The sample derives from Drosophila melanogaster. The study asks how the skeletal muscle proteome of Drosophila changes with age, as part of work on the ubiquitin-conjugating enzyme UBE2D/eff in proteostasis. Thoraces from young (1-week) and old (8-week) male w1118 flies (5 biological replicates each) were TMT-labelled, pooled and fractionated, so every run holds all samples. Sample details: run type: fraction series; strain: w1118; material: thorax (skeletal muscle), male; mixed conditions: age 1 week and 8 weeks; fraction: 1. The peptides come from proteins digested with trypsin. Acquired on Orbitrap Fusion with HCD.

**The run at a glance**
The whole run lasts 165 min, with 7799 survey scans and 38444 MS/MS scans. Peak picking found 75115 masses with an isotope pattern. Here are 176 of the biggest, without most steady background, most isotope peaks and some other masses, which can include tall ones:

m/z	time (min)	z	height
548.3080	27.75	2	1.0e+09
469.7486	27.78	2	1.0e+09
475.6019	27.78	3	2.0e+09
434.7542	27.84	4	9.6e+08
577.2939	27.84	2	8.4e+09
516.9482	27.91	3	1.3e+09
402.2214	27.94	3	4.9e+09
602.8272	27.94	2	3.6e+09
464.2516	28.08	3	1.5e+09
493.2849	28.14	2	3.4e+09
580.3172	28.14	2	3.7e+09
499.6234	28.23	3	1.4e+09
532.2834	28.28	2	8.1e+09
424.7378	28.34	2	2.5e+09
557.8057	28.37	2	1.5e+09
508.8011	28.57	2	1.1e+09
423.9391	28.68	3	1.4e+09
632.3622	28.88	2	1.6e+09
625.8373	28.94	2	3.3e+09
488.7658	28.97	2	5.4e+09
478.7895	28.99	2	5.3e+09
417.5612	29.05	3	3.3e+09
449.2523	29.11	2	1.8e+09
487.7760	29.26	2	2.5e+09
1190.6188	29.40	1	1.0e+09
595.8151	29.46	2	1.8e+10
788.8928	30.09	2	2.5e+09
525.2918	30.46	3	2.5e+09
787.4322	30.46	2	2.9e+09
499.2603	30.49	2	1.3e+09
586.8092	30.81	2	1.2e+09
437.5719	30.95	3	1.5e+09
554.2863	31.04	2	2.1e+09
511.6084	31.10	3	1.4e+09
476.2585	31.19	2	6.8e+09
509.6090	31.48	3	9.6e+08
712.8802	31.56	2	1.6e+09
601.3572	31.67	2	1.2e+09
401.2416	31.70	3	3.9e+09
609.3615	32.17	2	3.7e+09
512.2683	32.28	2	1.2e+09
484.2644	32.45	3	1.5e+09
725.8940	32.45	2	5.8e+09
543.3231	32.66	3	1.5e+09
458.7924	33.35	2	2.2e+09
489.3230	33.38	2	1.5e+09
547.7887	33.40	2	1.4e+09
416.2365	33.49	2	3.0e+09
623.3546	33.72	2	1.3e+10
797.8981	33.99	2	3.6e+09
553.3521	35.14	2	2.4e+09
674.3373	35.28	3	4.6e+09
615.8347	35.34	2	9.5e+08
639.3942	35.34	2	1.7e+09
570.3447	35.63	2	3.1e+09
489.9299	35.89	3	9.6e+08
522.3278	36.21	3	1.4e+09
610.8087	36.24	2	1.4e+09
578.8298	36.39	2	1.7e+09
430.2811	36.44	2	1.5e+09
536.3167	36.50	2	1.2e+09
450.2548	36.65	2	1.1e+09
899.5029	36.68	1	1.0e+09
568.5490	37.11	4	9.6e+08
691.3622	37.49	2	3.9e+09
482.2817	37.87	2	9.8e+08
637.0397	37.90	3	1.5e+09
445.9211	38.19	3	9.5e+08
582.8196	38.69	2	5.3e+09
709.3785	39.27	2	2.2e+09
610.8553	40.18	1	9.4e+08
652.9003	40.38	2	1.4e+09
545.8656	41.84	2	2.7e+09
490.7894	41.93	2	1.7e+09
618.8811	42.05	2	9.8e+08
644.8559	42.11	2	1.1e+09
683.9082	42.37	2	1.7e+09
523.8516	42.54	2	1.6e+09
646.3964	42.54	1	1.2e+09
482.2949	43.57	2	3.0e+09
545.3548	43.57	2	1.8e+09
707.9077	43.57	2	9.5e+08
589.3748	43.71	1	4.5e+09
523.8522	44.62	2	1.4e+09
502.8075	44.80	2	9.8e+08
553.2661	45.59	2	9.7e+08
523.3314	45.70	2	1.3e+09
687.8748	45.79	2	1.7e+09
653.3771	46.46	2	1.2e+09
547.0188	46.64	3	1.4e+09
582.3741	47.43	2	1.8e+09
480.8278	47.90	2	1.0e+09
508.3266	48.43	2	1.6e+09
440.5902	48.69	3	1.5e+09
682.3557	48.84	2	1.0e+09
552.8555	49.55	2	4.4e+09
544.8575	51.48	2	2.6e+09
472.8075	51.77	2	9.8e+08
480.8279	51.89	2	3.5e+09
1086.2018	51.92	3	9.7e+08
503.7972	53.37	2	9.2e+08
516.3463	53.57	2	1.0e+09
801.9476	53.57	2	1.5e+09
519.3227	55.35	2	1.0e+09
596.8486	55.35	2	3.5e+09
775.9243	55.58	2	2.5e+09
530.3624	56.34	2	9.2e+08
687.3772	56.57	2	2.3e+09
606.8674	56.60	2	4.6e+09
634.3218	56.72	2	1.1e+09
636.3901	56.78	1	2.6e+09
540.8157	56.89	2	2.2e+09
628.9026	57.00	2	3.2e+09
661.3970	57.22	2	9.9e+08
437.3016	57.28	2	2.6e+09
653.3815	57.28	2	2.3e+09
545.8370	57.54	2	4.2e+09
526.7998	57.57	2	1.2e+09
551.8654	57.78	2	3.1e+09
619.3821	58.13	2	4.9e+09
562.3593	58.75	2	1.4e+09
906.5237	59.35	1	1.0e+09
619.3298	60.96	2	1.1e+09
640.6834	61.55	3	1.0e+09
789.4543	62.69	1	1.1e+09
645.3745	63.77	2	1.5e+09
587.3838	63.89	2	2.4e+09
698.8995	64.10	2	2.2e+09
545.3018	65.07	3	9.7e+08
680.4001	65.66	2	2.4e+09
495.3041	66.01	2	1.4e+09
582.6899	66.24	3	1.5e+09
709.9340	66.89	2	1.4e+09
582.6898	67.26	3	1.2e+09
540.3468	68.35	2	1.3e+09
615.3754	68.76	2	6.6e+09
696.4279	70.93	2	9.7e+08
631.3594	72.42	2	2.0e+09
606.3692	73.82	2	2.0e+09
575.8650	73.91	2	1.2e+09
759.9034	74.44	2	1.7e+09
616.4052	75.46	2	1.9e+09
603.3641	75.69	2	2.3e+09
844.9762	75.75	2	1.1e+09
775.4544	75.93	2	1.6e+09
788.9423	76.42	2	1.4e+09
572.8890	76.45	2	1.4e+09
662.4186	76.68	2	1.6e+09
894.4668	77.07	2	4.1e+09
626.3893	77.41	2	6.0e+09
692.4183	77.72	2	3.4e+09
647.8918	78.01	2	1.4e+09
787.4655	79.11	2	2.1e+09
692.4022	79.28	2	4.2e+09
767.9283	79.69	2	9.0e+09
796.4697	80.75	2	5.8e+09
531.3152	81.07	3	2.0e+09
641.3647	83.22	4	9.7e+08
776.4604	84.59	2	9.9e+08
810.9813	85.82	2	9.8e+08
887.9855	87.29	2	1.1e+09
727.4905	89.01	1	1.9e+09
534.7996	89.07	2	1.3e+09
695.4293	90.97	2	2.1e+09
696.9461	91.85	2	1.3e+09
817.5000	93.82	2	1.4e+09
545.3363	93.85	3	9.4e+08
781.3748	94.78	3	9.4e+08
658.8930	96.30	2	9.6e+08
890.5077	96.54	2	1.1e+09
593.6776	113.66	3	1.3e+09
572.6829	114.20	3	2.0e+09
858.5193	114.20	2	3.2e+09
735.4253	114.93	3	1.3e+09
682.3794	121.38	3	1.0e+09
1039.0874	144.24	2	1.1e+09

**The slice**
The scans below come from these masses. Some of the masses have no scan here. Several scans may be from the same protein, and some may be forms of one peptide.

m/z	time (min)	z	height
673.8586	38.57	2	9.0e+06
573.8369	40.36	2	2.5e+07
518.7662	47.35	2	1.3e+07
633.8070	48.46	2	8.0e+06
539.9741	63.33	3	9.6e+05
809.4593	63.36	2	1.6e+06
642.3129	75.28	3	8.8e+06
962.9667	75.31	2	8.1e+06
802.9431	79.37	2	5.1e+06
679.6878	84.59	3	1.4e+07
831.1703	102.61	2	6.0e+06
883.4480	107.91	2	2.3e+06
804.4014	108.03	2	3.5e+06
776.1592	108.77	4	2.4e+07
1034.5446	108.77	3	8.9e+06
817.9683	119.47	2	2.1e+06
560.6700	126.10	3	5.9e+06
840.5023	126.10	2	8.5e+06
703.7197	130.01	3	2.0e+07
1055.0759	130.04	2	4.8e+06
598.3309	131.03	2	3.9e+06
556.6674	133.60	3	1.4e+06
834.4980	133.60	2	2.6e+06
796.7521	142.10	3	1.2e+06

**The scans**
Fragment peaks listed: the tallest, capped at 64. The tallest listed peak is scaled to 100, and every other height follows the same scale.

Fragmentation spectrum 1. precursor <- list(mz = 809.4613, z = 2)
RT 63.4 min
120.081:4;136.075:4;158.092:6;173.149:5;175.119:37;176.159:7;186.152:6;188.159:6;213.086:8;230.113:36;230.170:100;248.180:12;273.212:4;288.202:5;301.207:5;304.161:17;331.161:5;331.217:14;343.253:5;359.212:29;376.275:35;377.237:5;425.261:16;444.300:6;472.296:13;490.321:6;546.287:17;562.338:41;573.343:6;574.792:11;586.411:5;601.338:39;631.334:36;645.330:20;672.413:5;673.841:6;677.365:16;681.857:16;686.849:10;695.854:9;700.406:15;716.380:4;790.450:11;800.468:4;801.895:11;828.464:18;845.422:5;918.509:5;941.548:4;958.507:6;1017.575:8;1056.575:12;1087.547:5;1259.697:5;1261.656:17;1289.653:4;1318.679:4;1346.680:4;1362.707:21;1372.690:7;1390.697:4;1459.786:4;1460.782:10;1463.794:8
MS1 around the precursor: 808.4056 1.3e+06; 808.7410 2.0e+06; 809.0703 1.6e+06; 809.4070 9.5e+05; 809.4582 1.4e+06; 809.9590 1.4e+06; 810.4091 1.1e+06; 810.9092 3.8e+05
Peaks accounted for: 376.275 (y1), 562.338 (y3), 677.365 (y4), 790.450 (y5), 918.509 (y6), 1017.575 (y7), 1259.697 (y9), 359.212 (b1), 472.296 (b2), 601.338 (b3), 700.406 (b4), 828.464 (b5), 941.548 (b6), 1056.575 (b7), 331.217 (a1), 444.300 (a2), 573.343 (a3), 672.413 (a4), 800.468 (a5), 230.170 (intact tag)
Peptide: [TMT6plex]-ELEVQIDGEK[TMT6plex]
Confidence: 99%
Source protein: Coiled-coil domain-containing protein 22 homolog (CG9951, Q9VVB4)

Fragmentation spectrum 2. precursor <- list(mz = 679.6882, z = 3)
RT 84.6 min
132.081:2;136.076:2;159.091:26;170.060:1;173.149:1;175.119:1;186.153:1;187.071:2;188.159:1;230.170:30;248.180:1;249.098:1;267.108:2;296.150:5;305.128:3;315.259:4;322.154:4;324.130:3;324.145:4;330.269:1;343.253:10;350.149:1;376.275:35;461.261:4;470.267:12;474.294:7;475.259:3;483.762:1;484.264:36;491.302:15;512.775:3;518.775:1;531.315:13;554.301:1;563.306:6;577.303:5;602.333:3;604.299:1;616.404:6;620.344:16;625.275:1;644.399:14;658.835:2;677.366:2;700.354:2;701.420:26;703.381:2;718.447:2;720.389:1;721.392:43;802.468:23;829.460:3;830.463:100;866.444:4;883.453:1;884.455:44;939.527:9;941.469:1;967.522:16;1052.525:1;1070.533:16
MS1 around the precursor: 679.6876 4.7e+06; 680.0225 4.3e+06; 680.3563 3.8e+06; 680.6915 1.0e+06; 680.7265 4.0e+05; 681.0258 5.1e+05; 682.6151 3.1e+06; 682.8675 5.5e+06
Peaks accounted for: 376.275 (y1), 491.302 (y2), 620.344 (y3), 721.392 (y4), 884.455 (y5), 1070.533 (y6), 604.299 (y7^2), 343.253 (b1), 474.294 (b2), 531.315 (b3), 644.399 (b4), 701.420 (b5), 830.463 (b6), 967.522 (b7), 484.264 (b7^2), 577.303 (b8^2), 658.835 (b9^2), 602.333 (y3-H2O), 703.381 (y4-H2O), 866.444 (y5-H2O), 1052.525 (y6-H2O), 475.259 (b7-H2O^2), 700.354 (b10-H2O^2), 315.259 (a1), 616.404 (a4), 802.468 (a6), 939.527 (a7), 187.071 (int. GE), 249.098 (int. EH-H2O), 267.108 (int. EH), 296.150 (int. HW-CO), 322.154 (int. WY-CO), 324.130 (int. GEH), 324.145 (int. HW), 350.149 (int. WY), 136.076 (Imm-Y), 159.091 (Imm-W), 230.170 (intact tag)
Peptide: [TMT6plex]-LMGLGEHWYTEDK[TMT6plex]
Confidence: 99%
Source protein: Larval serum protein 1 beta chain (Lsp1beta, P11996)

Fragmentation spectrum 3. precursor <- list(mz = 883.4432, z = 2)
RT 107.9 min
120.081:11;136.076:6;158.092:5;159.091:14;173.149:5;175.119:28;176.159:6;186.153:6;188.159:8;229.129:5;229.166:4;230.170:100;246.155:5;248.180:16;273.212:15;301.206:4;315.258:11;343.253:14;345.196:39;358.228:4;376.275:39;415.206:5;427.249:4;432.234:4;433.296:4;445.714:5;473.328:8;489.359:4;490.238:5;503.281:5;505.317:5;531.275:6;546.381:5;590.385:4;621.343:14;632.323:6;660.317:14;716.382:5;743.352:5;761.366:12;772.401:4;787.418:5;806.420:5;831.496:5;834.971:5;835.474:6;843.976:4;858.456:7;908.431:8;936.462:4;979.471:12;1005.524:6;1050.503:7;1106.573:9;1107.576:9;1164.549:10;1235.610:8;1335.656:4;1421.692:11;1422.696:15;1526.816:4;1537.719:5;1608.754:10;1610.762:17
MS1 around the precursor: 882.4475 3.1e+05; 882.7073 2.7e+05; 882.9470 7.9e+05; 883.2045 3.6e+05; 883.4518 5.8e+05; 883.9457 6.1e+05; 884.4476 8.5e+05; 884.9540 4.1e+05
Peaks accounted for: 175.119 (y1), 246.155 (y2), 432.234 (y3), 716.382 (y6), 787.418 (y7), 858.456 (y8), 1005.524 (y9), 1106.573 (y10), 1235.610 (y11), 1421.692 (y12), 345.196 (b1), 531.275 (b2), 660.317 (b3), 761.366 (b4), 908.431 (b5), 979.471 (b6), 1050.503 (b7), 1164.549 (b8), 158.092 (y1-NH3), 229.129 (y2-NH3), 415.206 (y3-NH3), 743.352 (b4-H2O), 632.323 (a3), 120.081 (Imm-F), 159.091 (Imm-W), 230.170 (intact tag), 1107.576 (y10 M+1), 1422.696 (y12 M+1)
Peptide: [TMT6plex]-DWETFAANVAWAR
Confidence: 99%
Source protein: Larval serum protein 1 beta chain (Lsp1beta, P11996)

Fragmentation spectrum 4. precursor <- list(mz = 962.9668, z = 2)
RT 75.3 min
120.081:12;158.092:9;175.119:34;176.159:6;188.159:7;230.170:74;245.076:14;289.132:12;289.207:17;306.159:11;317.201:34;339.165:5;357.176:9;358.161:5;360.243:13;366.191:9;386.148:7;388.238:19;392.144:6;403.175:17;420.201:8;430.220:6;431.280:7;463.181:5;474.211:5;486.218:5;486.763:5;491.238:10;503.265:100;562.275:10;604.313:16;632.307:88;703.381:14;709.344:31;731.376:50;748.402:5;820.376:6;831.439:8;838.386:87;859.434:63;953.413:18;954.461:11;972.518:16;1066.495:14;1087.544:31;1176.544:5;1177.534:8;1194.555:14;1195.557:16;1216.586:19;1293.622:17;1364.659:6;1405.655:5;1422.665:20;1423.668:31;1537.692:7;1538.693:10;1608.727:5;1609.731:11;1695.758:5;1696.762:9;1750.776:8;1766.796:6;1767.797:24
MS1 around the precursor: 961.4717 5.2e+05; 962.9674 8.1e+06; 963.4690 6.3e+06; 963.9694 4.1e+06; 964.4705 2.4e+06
Peaks accounted for: 175.119 (y1), 306.159 (y2), 420.201 (y3), 491.238 (y4), 562.275 (y5), 709.344 (y6), 838.386 (y7), 953.413 (y8), 1066.495 (y9), 1194.555 (y10), 1293.622 (y11), 1422.665 (y12), 1537.692 (y13), 1608.727 (y14), 317.201 (b1), 388.238 (b2), 503.265 (b3), 632.307 (b4), 731.376 (b5), 859.434 (b6), 972.518 (b7), 1087.544 (b8), 1216.586 (b9), 158.092 (y1-NH3), 289.132 (y2-NH3), 403.175 (y3-NH3), 474.211 (y4-NH3), 820.376 (y7-H2O), 1176.544 (y10-H2O), 1177.534 (y10-NH3), 289.207 (a1), 360.243 (a2), 604.313 (a4), 703.381 (a5), 831.439 (a6), 245.076 (int. DE), 339.165 (int. EVQ-H2O), 357.176 (int. EVQ), 358.161 (int. IDE), 392.144 (int. DEF), 463.181 (int. DEFA), 486.218 (int. QIDE), 120.081 (Imm-F), 230.170 (intact tag), 1195.557 (y10 M+1), 1423.668 (y12 M+1), 1538.693 (y13 M+1)
Peptide: [TMT6plex]-SADEVQIDEFAANMR
Confidence: 99%
Source protein: Hepatocyte growth factor-regulated tyrosine kinase substrate (Hrs, Q960X8)

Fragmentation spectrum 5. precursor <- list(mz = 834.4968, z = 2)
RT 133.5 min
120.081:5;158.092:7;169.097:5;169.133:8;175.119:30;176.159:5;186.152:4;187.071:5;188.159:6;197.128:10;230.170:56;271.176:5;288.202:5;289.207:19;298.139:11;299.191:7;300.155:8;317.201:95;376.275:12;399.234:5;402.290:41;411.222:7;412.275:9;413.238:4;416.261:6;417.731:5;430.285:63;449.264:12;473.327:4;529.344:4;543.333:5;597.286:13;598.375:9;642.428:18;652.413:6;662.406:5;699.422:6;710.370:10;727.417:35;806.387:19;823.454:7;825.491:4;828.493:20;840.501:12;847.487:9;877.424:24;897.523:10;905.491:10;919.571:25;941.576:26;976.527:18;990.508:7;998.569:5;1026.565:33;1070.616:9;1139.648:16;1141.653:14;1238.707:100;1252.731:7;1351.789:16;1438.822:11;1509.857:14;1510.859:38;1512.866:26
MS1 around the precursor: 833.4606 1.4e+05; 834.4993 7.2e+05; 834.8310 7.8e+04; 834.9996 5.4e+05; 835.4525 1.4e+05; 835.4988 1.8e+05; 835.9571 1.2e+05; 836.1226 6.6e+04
Peaks accounted for: 175.119 (y1), 288.202 (y2), 416.261 (y3), 529.344 (y4), 642.428 (y5), 828.493 (y7), 941.576 (y8), 1070.616 (y9), 1141.653 (y10), 1238.707 (y11), 1351.789 (y12), 317.201 (b1), 430.285 (b2), 598.375 (b4), 727.417 (b5), 840.501 (b6), 897.523 (b7), 1026.565 (b8), 1139.648 (b9), 1252.731 (b10), 158.092 (y1-NH3), 271.176 (y2-NH3), 399.234 (y3-NH3), 412.275 (b2-H2O), 289.207 (a1), 402.290 (a2), 699.422 (a5), 998.569 (a8), 825.491 (precursor-H2O^2), 169.097 (int. PA), 187.071 (int. GE), 298.139 (int. PAE), 300.155 (int. ELG), 411.222 (int. LPAE), 413.238 (int. LGEL), 597.286 (int. PAELGE), 230.170 (intact tag)
Peptide: [TMT6plex]-SLPAELGELIQLR
Confidence: 99%
Source protein: poly(A)-specific ribonuclease (twin, Q8IMX1)

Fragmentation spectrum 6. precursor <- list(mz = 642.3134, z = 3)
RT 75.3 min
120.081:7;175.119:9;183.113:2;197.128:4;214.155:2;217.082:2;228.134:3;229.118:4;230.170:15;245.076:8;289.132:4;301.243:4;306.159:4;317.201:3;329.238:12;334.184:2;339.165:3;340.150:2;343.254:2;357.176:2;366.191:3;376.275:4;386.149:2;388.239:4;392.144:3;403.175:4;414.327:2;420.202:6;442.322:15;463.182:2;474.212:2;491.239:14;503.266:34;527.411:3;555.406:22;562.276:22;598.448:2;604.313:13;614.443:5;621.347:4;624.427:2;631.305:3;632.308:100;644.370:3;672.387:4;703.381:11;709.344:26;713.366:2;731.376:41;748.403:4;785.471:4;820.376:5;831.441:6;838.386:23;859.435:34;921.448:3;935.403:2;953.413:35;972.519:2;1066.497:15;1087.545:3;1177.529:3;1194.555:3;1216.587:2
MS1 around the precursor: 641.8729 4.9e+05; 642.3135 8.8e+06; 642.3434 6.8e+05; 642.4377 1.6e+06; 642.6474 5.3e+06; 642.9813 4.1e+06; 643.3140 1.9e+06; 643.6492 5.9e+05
Same neutral mass as scan 4, at another charge and at about the same time. The peaks in common include that scan's y3, y4, y5, y6, y7, y8, y9 and y10.
Peaks accounted for: 175.119 (y1), 306.159 (y2), 420.202 (y3), 491.239 (y4), 562.276 (y5), 709.344 (y6), 838.386 (y7), 953.413 (y8), 1066.497 (y9), 1194.555 (y10), 317.201 (b1), 388.239 (b2), 503.266 (b3), 632.308 (b4), 731.376 (b5), 859.435 (b6), 972.519 (b7), 1087.545 (b8), 1216.587 (b9), 289.132 (y2-NH3), 403.175 (y3-NH3), 474.212 (y4-NH3), 820.376 (y7-H2O), 935.403 (y8-H2O), 1177.529 (y10-NH3), 713.366 (b5-H2O), 604.313 (a4), 703.381 (a5), 831.441 (a6), 217.082 (int. DE-CO), 228.134 (int. VQ), 229.118 (int. EV), 245.076 (int. DE), 339.165 (int. EVQ-H2O), 357.176 (int. EVQ), 392.144 (int. DEF), 463.182 (int. DEFA), 120.081 (Imm-F), 230.170 (intact tag)
Peptide: [TMT6plex]-SADEVQIDEFAANMR
Confidence: 99%
Source protein: Hepatocyte growth factor-regulated tyrosine kinase substrate (Hrs, Q960X8)

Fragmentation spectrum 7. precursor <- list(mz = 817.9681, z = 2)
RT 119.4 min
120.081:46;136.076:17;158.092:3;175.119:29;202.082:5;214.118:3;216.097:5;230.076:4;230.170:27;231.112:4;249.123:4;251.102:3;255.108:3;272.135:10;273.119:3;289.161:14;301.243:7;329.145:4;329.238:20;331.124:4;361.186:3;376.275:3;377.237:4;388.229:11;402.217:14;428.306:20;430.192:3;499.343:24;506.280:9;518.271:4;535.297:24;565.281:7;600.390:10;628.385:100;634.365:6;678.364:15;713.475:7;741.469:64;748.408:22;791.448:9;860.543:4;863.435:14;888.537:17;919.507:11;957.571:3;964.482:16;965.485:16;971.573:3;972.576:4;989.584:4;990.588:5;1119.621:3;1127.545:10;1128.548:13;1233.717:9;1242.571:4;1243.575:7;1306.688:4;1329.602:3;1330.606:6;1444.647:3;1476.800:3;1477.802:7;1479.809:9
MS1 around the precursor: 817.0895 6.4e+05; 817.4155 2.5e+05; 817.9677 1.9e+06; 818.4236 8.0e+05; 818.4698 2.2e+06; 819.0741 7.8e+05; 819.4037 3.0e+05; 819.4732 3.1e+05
Peaks accounted for: 175.119 (y1), 957.571 (y8), 1233.717 (y10), 402.217 (b2), 565.281 (b3), 678.364 (b4), 791.448 (b5), 919.507 (b6), 1119.621 (b8), 158.092 (y1-NH3), 272.135 (y2-H2O), 273.119 (y2-NH3), 136.076 (Imm-Y), 230.170 (intact tag)
Peptide: [TMT6plex]-GDYLLQLSLLDR
Confidence: 99%
Source protein: MIP14068p (CheA7a-RA, C9QNX0)

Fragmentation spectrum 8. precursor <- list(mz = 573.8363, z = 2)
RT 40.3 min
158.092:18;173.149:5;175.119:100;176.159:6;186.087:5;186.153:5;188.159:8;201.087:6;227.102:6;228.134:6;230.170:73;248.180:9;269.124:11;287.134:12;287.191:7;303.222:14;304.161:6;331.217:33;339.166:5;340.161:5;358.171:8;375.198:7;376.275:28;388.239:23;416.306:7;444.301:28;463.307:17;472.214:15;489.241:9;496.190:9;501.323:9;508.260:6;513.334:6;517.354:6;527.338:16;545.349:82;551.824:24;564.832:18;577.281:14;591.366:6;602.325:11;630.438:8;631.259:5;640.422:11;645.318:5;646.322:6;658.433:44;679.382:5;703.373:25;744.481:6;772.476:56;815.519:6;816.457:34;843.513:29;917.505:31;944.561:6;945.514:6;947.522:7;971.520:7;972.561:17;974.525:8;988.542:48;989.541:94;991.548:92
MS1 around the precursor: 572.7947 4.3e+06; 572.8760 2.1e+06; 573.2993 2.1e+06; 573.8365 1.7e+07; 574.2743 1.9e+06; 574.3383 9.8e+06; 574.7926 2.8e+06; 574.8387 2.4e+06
Peaks accounted for: 175.119 (y1), 304.161 (y2), 375.198 (y3), 489.241 (y4), 602.325 (y5), 703.373 (y6), 816.457 (y7), 331.217 (b1), 444.301 (b2), 545.349 (b3), 658.433 (b4), 772.476 (b5), 843.513 (b6), 972.561 (b7), 158.092 (y1-NH3), 287.134 (y2-NH3), 358.171 (y3-NH3), 472.214 (y4-NH3), 527.338 (b3-H2O), 640.422 (b4-H2O), 303.222 (a1), 416.306 (a2), 517.354 (a3), 630.438 (a4), 744.481 (a5), 815.519 (a6), 944.561 (a7), 564.832 (precursor-H2O^2), 186.087 (int. NA), 201.087 (int. AE), 228.134 (int. IN), 230.170 (intact tag)
Peptide: [TMT6plex]-TLTINAER
Confidence: 99%
Source protein: Adenylate kinase 1 (Ak1, Q8IQG9)

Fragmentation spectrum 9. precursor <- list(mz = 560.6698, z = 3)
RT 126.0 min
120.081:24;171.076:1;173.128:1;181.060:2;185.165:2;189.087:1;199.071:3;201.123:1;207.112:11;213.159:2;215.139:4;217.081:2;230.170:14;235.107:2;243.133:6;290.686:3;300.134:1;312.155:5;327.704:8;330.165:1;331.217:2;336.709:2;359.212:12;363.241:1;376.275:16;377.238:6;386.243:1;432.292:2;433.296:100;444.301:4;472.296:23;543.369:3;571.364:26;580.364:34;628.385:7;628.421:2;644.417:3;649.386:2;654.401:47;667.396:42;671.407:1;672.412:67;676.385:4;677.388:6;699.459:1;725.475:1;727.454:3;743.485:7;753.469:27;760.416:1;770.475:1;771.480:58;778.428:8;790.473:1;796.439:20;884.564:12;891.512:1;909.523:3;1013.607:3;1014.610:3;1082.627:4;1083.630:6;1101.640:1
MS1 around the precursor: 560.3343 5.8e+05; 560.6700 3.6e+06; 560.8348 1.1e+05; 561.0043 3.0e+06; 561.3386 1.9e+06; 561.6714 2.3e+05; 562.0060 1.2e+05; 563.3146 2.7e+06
Peaks accounted for: 376.275 (y1), 433.296 (y2), 580.364 (y3), 290.686 (y3^2), 667.396 (y4), 796.439 (y5), 909.523 (y6), 359.212 (b1), 472.296 (b2), 571.364 (b3), 672.412 (b4), 771.480 (b5), 884.564 (b6), 1013.607 (b7), 649.386 (y4-H2O), 778.428 (y5-H2O), 891.512 (y6-H2O), 654.401 (b4-H2O), 753.469 (b5-H2O), 1082.627 (b8-H2O), 331.217 (a1), 444.301 (a2), 543.369 (a3), 644.417 (a4), 743.485 (a5), 173.128 (int. VT-CO), 185.165 (int. IV-CO), 189.087 (int. ES-CO), 199.071 (int. ES-H2O), 201.123 (int. VT), 207.112 (int. SF-CO), 213.159 (int. IV), 215.139 (int. IE-CO), 217.081 (int. ES), 235.107 (int. SF), 243.133 (int. IE), 312.155 (int. IES-H2O), 330.165 (int. IES), 120.081 (Imm-F), 230.170 (intact tag), 1014.610 (b7 M+1)
Peptide: [TMT6plex]-EIVTVIESFGK[TMT6plex]
Confidence: 99%
Source protein: RH52220p (Dmel\CG6299, Q9VXV1)

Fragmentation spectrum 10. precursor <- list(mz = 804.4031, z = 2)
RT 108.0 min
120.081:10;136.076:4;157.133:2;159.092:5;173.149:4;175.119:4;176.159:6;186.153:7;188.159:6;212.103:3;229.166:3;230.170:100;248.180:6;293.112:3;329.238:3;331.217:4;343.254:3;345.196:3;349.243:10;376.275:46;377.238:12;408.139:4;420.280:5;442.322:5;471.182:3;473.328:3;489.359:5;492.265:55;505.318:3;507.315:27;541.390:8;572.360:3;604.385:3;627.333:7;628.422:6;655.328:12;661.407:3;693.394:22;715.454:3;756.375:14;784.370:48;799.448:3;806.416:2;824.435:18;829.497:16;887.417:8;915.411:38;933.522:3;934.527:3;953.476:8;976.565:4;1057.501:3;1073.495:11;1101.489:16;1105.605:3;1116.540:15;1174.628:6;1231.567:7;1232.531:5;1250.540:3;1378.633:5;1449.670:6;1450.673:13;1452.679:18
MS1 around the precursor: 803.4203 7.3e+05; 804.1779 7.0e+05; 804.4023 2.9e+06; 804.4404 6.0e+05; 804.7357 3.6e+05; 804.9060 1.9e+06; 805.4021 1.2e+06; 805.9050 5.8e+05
Peaks accounted for: 376.275 (y1), 507.315 (y2), 693.394 (y3), 824.435 (y4), 953.476 (y5), 1116.540 (y6), 1231.567 (y7), 377.238 (b1), 492.265 (b2), 655.328 (b3), 784.370 (b4), 915.411 (b5), 1101.489 (b6), 1232.531 (b7), 349.243 (a1), 627.333 (a3), 756.375 (a4), 887.417 (a5), 1073.495 (a6), 293.112 (int. YE), 408.139 (int. DYE), 120.081 (Imm-F), 136.076 (Imm-Y), 159.092 (Imm-W), 230.170 (intact tag)
Peptide: [TMT6plex]-FDYEMWMK[TMT6plex]
Confidence: 99%
Source protein: Larval serum protein 1 beta chain (Lsp1beta, P11996) (or a close relative)

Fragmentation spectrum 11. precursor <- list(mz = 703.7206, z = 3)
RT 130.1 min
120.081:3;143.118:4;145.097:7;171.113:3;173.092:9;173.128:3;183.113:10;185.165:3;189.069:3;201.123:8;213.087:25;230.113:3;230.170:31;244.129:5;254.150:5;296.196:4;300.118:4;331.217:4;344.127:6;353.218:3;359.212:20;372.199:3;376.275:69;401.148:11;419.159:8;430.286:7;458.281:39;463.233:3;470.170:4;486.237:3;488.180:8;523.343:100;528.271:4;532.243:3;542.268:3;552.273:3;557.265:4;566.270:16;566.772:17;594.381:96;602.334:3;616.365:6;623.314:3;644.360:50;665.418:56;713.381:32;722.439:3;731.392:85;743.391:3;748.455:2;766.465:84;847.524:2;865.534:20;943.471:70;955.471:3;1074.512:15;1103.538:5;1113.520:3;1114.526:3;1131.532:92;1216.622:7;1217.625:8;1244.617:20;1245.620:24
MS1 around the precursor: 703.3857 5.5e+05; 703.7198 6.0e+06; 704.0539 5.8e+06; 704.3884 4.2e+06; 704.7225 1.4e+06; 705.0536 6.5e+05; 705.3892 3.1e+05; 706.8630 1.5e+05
Peaks accounted for: 376.275 (y1), 523.343 (y2), 594.381 (y3), 665.418 (y4), 766.465 (y5), 865.534 (y6), 359.212 (b1), 458.281 (b2), 644.360 (b3), 731.392 (b4), 943.471 (b6), 1074.512 (b7), 1131.532 (b8), 1244.617 (b9), 748.455 (y5-H2O), 847.524 (y6-H2O), 713.381 (b4-H2O), 1113.520 (b8-H2O), 331.217 (a1), 430.286 (a2), 616.365 (a3), 1103.538 (a8), 1216.622 (a9), 143.118 (int. GL-CO), 145.097 (int. TA-CO), 171.113 (int. GL), 173.092 (int. TA), 173.128 (int. VT-CO), 183.113 (int. VT-H2O), 189.069 (int. MG), 201.123 (int. VT), 213.087 (int. PD), 244.129 (int. TAA), 300.118 (int. SPD), 344.127 (int. PDM), 401.148 (int. PDMG), 120.081 (Imm-F), 230.170 (intact tag), 1114.526 (b8-H2O M+1), 1217.625 (a9 M+1), 1245.620 (b9 M+1)
Peptide: [TMT6plex]-EVWSPDMGLVTAAFK[TMT6plex]
Confidence: 99%
Source protein: long-chain-fatty-acid--CoA ligase (Acsl, A0A0B4KFE4)

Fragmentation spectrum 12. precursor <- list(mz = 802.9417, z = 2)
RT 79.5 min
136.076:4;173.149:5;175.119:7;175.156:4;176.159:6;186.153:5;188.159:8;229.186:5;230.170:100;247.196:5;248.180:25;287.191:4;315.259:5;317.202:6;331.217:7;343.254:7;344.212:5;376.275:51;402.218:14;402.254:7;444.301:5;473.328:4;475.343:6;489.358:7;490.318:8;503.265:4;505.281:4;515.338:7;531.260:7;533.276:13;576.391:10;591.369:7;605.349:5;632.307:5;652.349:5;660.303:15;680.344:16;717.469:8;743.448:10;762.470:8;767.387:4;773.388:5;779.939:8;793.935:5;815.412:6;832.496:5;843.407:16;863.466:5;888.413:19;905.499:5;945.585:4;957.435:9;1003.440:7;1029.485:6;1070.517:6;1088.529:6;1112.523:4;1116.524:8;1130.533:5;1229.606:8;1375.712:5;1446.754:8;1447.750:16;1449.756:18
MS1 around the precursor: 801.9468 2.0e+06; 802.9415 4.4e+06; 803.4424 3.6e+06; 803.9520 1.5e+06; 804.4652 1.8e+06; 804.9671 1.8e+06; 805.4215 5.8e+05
Peaks accounted for: 376.275 (y1), 475.343 (y2), 576.391 (y3), 762.470 (y4), 317.202 (b1), 533.276 (b3), 680.344 (b4), 843.407 (b5), 1029.485 (b6), 1130.533 (b7), 1229.606 (b8), 1112.523 (b7-H2O), 505.281 (a3), 652.349 (a4), 815.412 (a5), 793.935 (precursor-H2O^2), 136.076 (Imm-Y), 230.170 (intact tag)
Peptide: [TMT6plex]-SSEFYWTVK[TMT6plex]
Confidence: 99%
Source protein: Larval serum protein 1 beta chain (Lsp1beta, P11996)

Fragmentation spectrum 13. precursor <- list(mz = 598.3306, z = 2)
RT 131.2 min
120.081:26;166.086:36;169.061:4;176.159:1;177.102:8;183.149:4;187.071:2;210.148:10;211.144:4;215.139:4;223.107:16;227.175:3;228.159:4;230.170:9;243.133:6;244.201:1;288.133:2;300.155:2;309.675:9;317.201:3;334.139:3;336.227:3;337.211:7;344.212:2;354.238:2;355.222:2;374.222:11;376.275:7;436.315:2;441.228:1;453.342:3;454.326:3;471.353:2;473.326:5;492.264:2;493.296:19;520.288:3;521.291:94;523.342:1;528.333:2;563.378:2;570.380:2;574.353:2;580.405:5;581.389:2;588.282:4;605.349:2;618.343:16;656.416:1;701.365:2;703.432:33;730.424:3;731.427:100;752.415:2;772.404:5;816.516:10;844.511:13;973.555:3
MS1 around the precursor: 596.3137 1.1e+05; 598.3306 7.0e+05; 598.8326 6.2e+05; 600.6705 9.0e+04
Peaks accounted for: 166.086 (y1), 223.107 (y2), 317.201 (b1), 374.222 (b2), 521.291 (b3), 618.343 (b4), 731.427 (b5), 844.511 (b6), 973.555 (b7), 334.139 (y3-H2O), 493.296 (a3), 703.432 (a5), 816.516 (a6), 169.061 (int. EG-H2O), 183.149 (int. PL-CO), 187.071 (int. EG), 211.144 (int. PL), 215.139 (int. IE-CO), 227.175 (int. LI), 243.133 (int. IE), 300.155 (int. IEG), 120.081 (Imm-F), 230.170 (intact tag)
Peptide: [TMT6plex]-SGFPLIEGF
Confidence: 99%
Source protein: Phenoloxidase-activating factor 2 (CG8738, Q8MQM9)

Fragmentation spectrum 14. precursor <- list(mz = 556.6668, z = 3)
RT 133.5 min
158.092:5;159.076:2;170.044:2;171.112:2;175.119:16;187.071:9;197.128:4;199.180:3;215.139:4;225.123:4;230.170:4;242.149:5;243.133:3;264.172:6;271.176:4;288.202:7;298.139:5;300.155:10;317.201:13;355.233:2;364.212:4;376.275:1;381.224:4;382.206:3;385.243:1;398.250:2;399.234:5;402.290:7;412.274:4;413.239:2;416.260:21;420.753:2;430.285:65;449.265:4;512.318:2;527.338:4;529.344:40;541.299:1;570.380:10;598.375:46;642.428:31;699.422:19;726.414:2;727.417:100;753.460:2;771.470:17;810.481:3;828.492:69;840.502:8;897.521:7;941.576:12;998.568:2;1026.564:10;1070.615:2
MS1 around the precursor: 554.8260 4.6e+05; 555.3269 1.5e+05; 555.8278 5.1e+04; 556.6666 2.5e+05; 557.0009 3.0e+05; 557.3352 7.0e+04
Same neutral mass as scan 5, in a different charge state and at about the same time. The peaks in common include scan 5's y1, y2, y3, y4, y5, y7, y8 and y9.
Peaks accounted for: 175.119 (y1), 288.202 (y2), 416.260 (y3), 529.344 (y4), 642.428 (y5), 771.470 (y6), 828.492 (y7), 941.576 (y8), 1070.615 (y9), 381.224 (y10^3), 317.201 (b1), 430.285 (b2), 527.338 (b3), 598.375 (b4), 727.417 (b5), 840.502 (b6), 897.521 (b7), 1026.564 (b8), 158.092 (y1-NH3), 271.176 (y2-NH3), 398.250 (y3-H2O), 399.234 (y3-NH3), 512.318 (y4-NH3), 753.460 (y6-H2O), 810.481 (y7-H2O), 412.274 (b2-H2O), 402.290 (a2), 570.380 (a4), 699.422 (a5), 998.568 (a8), 159.076 (int. GE-CO), 171.112 (int. LG), 187.071 (int. GE), 215.139 (int. EL-CO), 225.123 (int. EL-H2O), 242.149 (int. IQ), 243.133 (int. EL), 298.139 (int. PAE), 300.155 (int. ELG), 355.233 (int. LIQ), 413.239 (int. LGEL), 230.170 (intact tag)
Peptide: [TMT6plex]-SLPAELGELIQLR
Confidence: 99%
Source protein: poly(A)-specific ribonuclease (twin, Q8IMX1)

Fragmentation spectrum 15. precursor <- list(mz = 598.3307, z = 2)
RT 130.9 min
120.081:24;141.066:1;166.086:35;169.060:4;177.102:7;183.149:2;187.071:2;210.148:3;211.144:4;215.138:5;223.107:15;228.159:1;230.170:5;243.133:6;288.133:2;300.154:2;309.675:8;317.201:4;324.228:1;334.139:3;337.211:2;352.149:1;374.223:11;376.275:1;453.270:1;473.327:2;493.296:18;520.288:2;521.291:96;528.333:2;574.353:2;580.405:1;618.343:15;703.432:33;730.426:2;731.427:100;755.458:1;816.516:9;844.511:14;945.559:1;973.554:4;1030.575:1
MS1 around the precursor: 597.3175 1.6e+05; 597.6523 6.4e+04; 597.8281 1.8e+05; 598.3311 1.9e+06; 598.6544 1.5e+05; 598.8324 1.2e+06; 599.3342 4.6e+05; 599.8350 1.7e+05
Same precursor as scan 13 and at about the same time. The peaks in common include scan 13's b2, b3, b4, b5, b6, b7, y1 and y2.
Peaks accounted for: 166.086 (y1), 223.107 (y2), 352.149 (y3), 317.201 (b1), 374.223 (b2), 521.291 (b3), 618.343 (b4), 731.427 (b5), 844.511 (b6), 973.554 (b7), 1030.575 (b8), 334.139 (y3-H2O), 493.296 (a3), 703.432 (a5), 816.516 (a6), 945.559 (a7), 169.060 (int. EG-H2O), 183.149 (int. PL-CO), 187.071 (int. EG), 211.144 (int. PL), 215.138 (int. IE-CO), 243.133 (int. IE), 300.154 (int. IEG), 324.228 (int. PLI), 453.270 (int. PLIE), 120.081 (Imm-F), 230.170 (intact tag)
Peptide: [TMT6plex]-SGFPLIEGF
Confidence: 99%
Source protein: Phenoloxidase-activating factor 2 (CG8738, Q8MQM9)

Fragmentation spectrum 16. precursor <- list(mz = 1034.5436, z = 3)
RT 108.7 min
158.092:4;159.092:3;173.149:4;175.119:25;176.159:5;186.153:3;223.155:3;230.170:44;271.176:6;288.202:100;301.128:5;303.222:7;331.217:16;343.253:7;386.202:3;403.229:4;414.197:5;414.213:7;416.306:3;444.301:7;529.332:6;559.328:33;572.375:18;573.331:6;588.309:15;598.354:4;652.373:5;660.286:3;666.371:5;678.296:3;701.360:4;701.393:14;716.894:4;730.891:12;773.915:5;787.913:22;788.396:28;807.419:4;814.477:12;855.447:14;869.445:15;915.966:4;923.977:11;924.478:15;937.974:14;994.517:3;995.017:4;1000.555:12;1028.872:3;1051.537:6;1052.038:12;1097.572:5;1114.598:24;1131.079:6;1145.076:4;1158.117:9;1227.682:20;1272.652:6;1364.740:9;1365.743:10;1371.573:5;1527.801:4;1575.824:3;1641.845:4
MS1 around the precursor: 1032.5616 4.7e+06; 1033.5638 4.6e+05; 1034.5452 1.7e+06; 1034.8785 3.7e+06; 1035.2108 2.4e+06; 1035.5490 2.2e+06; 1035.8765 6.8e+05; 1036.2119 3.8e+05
Peaks accounted for: 175.119 (y1), 288.202 (y2), 403.229 (y3), 588.309 (y5), 701.393 (y6), 814.477 (y7), 1000.555 (y8), 1114.598 (y9), 1227.682 (y10), 1364.740 (y11), 1527.801 (y12), 1641.845 (y13), 924.478 (y20^3), 331.217 (b1), 444.301 (b2), 559.328 (b3), 788.396 (b5), 573.331 (b6^2), 666.371 (b7^2), 730.891 (b8^2), 787.913 (b9^2), 869.445 (b10^2), 937.974 (b11^2), 994.517 (b12^2), 1051.537 (b13^2), 158.092 (y1-NH3), 271.176 (y2-NH3), 386.202 (y3-NH3), 1097.572 (y9-NH3), 303.222 (a1), 416.306 (a2), 1028.872 (precursor-NH3^3), 301.128 (int. YH), 414.197 (int. LGQD), 414.213 (int. YHL), 159.092 (Imm-W), 230.170 (intact tag), 995.017 (b12^2 M+1), 1052.038 (b13^2 M+1), 1365.743 (y11 M+1)
Peptide: [TMT6plex]-TIDNDK[TMT6plex]WENYHLNWLLGQDIR
Confidence: 99%
Source protein: Glyoxylate reductase/hydroxypyruvate reductase (CG9331-RA, C6TP73)

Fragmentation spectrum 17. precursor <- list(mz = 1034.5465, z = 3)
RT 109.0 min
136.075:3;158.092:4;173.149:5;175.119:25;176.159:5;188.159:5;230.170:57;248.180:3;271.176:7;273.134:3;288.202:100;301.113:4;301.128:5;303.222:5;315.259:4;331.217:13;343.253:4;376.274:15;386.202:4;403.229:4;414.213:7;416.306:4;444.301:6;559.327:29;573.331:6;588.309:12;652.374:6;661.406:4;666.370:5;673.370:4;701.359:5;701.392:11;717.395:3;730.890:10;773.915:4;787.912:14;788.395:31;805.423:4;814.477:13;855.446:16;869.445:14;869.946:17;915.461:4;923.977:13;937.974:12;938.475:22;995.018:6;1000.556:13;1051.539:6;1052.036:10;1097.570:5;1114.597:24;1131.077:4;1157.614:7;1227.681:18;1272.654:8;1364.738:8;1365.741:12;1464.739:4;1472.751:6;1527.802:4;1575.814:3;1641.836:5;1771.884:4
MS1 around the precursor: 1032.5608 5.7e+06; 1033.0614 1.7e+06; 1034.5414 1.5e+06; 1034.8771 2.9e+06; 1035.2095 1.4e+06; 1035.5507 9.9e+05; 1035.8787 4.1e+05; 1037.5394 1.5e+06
Same precursor as scan 16 and at about the same time. Shared peaks include that scan's y6, y7, y8, y9, y10, y11, y12 and y13.
Peaks accounted for: 175.119 (y1), 288.202 (y2), 403.229 (y3), 588.309 (y5), 701.392 (y6), 814.477 (y7), 1000.556 (y8), 1114.597 (y9), 1227.681 (y10), 1364.738 (y11), 1527.802 (y12), 1641.836 (y13), 1157.614 (y16^2), 331.217 (b1), 444.301 (b2), 559.327 (b3), 673.370 (b4), 788.395 (b5), 573.331 (b6^2), 666.370 (b7^2), 730.890 (b8^2), 787.912 (b9^2), 869.445 (b10^2), 937.974 (b11^2), 1051.539 (b13^2), 158.092 (y1-NH3), 271.176 (y2-NH3), 386.202 (y3-NH3), 1097.570 (y9-NH3), 303.222 (a1), 416.306 (a2), 273.134 (int. YH-CO), 301.113 (int. GQD), 301.128 (int. YH), 414.213 (int. YHL), 136.075 (Imm-Y), 230.170 (intact tag), 869.946 (b10^2 M+1), 938.475 (b11^2 M+1), 1052.036 (b13^2 M+1), 1365.741 (y11 M+1)
Peptide: [TMT6plex]-TIDNDK[TMT6plex]WENYHLNWLLGQDIR
Confidence: 99%
Source protein: Glyoxylate reductase/hydroxypyruvate reductase (CG9331-RA, C6TP73)

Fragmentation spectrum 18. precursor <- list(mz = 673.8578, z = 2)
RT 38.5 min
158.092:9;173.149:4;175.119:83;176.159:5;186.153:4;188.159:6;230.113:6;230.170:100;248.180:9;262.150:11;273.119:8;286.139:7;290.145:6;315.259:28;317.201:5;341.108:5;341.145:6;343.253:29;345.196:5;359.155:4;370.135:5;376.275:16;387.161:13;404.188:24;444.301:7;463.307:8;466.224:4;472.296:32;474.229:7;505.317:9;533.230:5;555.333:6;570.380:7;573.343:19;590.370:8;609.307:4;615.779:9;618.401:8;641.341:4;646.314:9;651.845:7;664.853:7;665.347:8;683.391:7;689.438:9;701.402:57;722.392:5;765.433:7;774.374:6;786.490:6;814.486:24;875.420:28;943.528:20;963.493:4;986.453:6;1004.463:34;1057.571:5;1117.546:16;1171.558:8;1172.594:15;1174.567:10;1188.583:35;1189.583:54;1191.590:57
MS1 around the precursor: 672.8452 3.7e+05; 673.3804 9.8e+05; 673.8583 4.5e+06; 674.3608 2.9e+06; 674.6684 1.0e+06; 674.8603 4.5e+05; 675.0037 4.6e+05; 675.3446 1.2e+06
Peaks accounted for: 175.119 (y1), 290.145 (y2), 404.188 (y3), 533.230 (y4), 646.314 (y5), 774.374 (y6), 875.420 (y7), 1004.463 (y8), 343.253 (b1), 472.296 (b2), 573.343 (b3), 701.402 (b4), 814.486 (b5), 943.528 (b6), 1057.571 (b7), 1172.594 (b8), 158.092 (y1-NH3), 273.119 (y2-NH3), 387.161 (y3-NH3), 986.453 (y8-H2O), 555.333 (b3-H2O), 683.391 (b4-H2O), 315.259 (a1), 444.301 (a2), 786.490 (a5), 664.853 (precursor-H2O^2), 665.347 (precursor-NH3^2), 230.113 (int. TQ), 341.145 (int. ETQ-H2O), 359.155 (int. ETQ), 230.170 (intact tag)
Peptide: [TMT6plex]-IETQLENDR
Confidence: 99%
Source protein: RE19570p (Vps20-RA, E4NKK3)

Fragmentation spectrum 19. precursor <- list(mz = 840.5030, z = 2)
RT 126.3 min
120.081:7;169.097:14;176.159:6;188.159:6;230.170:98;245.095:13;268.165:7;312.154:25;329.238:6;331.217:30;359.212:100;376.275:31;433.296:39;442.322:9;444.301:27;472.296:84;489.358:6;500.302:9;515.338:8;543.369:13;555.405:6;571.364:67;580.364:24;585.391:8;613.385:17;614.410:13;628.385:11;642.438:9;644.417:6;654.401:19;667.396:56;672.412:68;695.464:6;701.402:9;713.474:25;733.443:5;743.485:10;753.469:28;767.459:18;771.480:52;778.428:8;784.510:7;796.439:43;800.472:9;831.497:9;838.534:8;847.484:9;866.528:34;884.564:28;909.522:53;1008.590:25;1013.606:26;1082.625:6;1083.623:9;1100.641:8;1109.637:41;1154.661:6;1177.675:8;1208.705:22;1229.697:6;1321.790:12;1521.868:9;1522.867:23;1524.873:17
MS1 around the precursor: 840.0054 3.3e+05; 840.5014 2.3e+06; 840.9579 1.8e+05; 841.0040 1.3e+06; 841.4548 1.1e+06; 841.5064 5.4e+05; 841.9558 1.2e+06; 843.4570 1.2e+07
Same neutral mass as scan 9, in a different charge state and at about the same time. Shared peaks include that scan's b6, b7, y1, y2, y3, y4, y5 and y6.
Peaks accounted for: 376.275 (y1), 433.296 (y2), 580.364 (y3), 667.396 (y4), 796.439 (y5), 909.522 (y6), 1008.590 (y7), 1109.637 (y8), 1208.705 (y9), 1321.790 (y10), 359.212 (b1), 472.296 (b2), 571.364 (b3), 672.412 (b4), 771.480 (b5), 884.564 (b6), 1013.606 (b7), 1100.641 (b8), 778.428 (y5-H2O), 654.401 (b4-H2O), 753.469 (b5-H2O), 1082.625 (b8-H2O), 1229.697 (b9-H2O), 331.217 (a1), 444.301 (a2), 543.369 (a3), 644.417 (a4), 743.485 (a5), 831.497 (precursor-H2O^2), 120.081 (Imm-F), 230.170 (intact tag)
Peptide: [TMT6plex]-EIVTVIESFGK[TMT6plex]
Confidence: 99%
Source protein: RH52220p (Dmel\CG6299, Q9VXV1)

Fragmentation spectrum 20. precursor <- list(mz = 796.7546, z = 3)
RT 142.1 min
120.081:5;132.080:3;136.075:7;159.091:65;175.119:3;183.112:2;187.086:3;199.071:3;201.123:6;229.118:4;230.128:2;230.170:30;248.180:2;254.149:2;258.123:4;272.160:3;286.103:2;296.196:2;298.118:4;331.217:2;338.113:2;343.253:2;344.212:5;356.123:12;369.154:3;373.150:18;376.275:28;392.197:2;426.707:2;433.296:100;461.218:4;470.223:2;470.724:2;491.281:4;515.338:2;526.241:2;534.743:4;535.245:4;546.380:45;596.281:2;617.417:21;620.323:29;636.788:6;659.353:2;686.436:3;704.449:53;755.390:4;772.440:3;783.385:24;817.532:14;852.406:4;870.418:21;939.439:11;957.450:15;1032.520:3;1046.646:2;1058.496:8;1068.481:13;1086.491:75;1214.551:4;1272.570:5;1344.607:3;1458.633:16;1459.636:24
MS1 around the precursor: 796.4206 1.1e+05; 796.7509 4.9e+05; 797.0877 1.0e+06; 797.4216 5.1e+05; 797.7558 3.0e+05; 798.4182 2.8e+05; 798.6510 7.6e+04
Peaks accounted for: 376.275 (y1), 433.296 (y2), 546.380 (y3), 617.417 (y4), 704.449 (y5), 817.532 (y6), 344.212 (b1), 491.281 (b2), 620.323 (b3), 783.385 (b4), 870.418 (b5), 957.450 (b6), 1086.491 (b7), 1272.570 (b8), 1458.633 (b10), 686.436 (y5-H2O), 852.406 (b5-H2O), 939.439 (b6-H2O), 1068.481 (b7-H2O), 755.390 (a4), 1058.496 (a7), 183.112 (int. IS-H2O), 201.123 (int. IS), 229.118 (int. DL), 230.128 (int. WA-CO), 254.149 (int. ISA-H2O), 258.123 (int. WA), 272.160 (int. ISA), 373.150 (int. WAD), 120.081 (Imm-F), 136.075 (Imm-Y), 159.091 (Imm-W), 230.170 (intact tag), 1459.636 (b10 M+1)
Peptide: [TMT6plex]-NFEYSSEWADLISALGK[TMT6plex]
Confidence: 99%
Source protein: Protein DOP1 homolog (CG15099, A1ZBE8)

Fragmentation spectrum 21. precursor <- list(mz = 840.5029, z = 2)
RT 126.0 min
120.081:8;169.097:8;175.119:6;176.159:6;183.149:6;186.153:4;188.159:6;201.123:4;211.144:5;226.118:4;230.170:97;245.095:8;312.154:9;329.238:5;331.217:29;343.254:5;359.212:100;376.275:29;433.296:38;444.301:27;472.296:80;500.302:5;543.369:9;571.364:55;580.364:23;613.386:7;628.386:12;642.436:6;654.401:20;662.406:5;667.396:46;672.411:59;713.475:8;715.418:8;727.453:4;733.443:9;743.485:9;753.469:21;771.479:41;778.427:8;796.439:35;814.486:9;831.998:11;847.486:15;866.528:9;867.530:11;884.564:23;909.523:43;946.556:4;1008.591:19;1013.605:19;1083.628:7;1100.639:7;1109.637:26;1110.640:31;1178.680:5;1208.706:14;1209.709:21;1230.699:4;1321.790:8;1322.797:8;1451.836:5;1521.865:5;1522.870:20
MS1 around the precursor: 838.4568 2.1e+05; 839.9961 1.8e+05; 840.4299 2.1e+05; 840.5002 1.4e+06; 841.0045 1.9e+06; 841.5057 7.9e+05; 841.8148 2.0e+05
Same precursor as scan 19 and at about the same time. The peaks in common include scan 19's y3, y4, y5, y6, y7, y8, y9 and y10.
Peaks accounted for: 376.275 (y1), 433.296 (y2), 580.364 (y3), 667.396 (y4), 796.439 (y5), 909.523 (y6), 1008.591 (y7), 1109.637 (y8), 1208.706 (y9), 1321.790 (y10), 359.212 (b1), 472.296 (b2), 571.364 (b3), 672.411 (b4), 771.479 (b5), 884.564 (b6), 1013.605 (b7), 1100.639 (b8), 778.427 (y5-H2O), 654.401 (b4-H2O), 753.469 (b5-H2O), 331.217 (a1), 444.301 (a2), 543.369 (a3), 743.485 (a5), 201.123 (int. VT), 120.081 (Imm-F), 230.170 (intact tag), 1110.640 (y8 M+1), 1209.709 (y9 M+1), 1322.797 (y10 M+1)
Peptide: [TMT6plex]-EIVTVIESFGK[TMT6plex]
Confidence: 99%
Source protein: RH52220p (Dmel\CG6299, Q9VXV1)

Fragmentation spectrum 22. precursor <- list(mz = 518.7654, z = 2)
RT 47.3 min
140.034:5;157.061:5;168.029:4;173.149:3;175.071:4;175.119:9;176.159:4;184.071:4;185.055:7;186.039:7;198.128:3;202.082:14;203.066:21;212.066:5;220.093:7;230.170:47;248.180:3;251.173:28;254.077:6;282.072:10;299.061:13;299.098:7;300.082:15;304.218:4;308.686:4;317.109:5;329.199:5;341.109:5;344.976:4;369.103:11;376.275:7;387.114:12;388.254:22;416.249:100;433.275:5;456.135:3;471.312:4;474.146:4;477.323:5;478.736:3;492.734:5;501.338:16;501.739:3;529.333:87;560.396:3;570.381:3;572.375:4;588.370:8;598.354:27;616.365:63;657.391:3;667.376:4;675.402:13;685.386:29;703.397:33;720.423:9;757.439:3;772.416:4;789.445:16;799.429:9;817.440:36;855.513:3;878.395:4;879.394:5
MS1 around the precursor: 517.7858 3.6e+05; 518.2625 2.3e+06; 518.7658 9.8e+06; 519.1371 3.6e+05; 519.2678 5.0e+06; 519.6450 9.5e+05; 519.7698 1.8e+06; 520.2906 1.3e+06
Peaks accounted for: 220.093 (y2), 416.249 (b1), 529.333 (b2), 616.365 (b3), 703.397 (b4), 817.440 (b5), 202.082 (y2-H2O), 203.066 (y2-NH3), 317.109 (y3-NH3), 598.354 (b3-H2O), 685.386 (b4-H2O), 799.429 (b5-H2O), 388.254 (a1), 501.338 (a2), 588.370 (a3), 675.402 (a4), 789.445 (a5), 157.061 (int. SS-H2O), 175.071 (int. SS), 230.170 (intact tag)
Peptide: [TMT6plex]-WISSNNS
Confidence: 65%
Could also be: none of these (confidence 35%)
Source protein: Cytochrome c oxidase subunit 2 (mt:CoII, P00408), if the peptide is right

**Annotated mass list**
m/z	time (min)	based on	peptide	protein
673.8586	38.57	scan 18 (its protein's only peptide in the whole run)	[TMT6plex]-IETQLENDR	Vps20-RA (rests on one peptide)
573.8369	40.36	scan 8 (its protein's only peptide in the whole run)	[TMT6plex]-TLTINAER	Ak1 (rests on one peptide)
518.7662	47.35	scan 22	[TMT6plex]-WISSNNS (uncertain)	mt:CoII, if the peptide is right
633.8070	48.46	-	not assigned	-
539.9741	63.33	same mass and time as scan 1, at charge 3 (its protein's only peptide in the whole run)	[TMT6plex]-ELEVQIDGEK[TMT6plex]	CG9951 (rests on one peptide)
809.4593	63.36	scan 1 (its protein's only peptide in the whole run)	[TMT6plex]-ELEVQIDGEK[TMT6plex]	CG9951 (rests on one peptide)
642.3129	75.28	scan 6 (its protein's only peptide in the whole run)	[TMT6plex]-SADEVQIDEFAANMR	Hrs (rests on one peptide)
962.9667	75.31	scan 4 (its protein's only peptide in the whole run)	[TMT6plex]-SADEVQIDEFAANMR	Hrs (rests on one peptide)
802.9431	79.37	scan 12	[TMT6plex]-SSEFYWTVK[TMT6plex]	Lsp1beta
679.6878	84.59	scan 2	[TMT6plex]-LMGLGEHWYTEDK[TMT6plex]	Lsp1beta
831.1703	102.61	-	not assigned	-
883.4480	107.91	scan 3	[TMT6plex]-DWETFAANVAWAR	Lsp1beta
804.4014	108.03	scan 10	[TMT6plex]-FDYEMWMK[TMT6plex]	Lsp1beta (or a close relative)
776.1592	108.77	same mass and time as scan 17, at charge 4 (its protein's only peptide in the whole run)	[TMT6plex]-TIDNDK[TMT6plex]WENYHLNWLLGQDIR	Glyoxylate reductase/hydroxypyruvate reductase (C6TP73) (rests on one peptide)
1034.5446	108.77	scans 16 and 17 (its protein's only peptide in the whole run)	[TMT6plex]-TIDNDK[TMT6plex]WENYHLNWLLGQDIR	Glyoxylate reductase/hydroxypyruvate reductase (C6TP73) (rests on one peptide)
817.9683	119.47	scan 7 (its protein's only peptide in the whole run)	[TMT6plex]-GDYLLQLSLLDR	CheA7a-RA (rests on one peptide)
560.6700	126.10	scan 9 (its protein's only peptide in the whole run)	[TMT6plex]-EIVTVIESFGK[TMT6plex]	RH52220p (Q9VXV1) (rests on one peptide)
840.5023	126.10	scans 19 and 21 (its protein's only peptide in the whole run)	[TMT6plex]-EIVTVIESFGK[TMT6plex]	RH52220p (Q9VXV1) (rests on one peptide)
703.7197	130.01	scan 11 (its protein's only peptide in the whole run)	[TMT6plex]-EVWSPDMGLVTAAFK[TMT6plex]	Acsl (rests on one peptide)
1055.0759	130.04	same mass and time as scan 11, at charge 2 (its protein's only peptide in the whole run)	[TMT6plex]-EVWSPDMGLVTAAFK[TMT6plex]	Acsl (rests on one peptide)
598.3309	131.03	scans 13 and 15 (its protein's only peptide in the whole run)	[TMT6plex]-SGFPLIEGF	Phenoloxidase-activating factor 2 (Q8MQM9) (rests on one peptide)
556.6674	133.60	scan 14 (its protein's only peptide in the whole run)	[TMT6plex]-SLPAELGELIQLR	twin (rests on one peptide)
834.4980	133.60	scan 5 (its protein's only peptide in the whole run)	[TMT6plex]-SLPAELGELIQLR	twin (rests on one peptide)
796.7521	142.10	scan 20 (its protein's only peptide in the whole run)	[TMT6plex]-NFEYSSEWADLISALGK[TMT6plex]	CG15099 (rests on one peptide)

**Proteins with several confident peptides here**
- Scans 2, 3, 10 and 12: 4 peptides of Larval serum protein 1 beta chain (Lsp1beta, P11996). These scans cover residues 118-130, 180-187, 230-242 and 631-639 of its 789 residues. 1 of the peptides could also come from a close relative.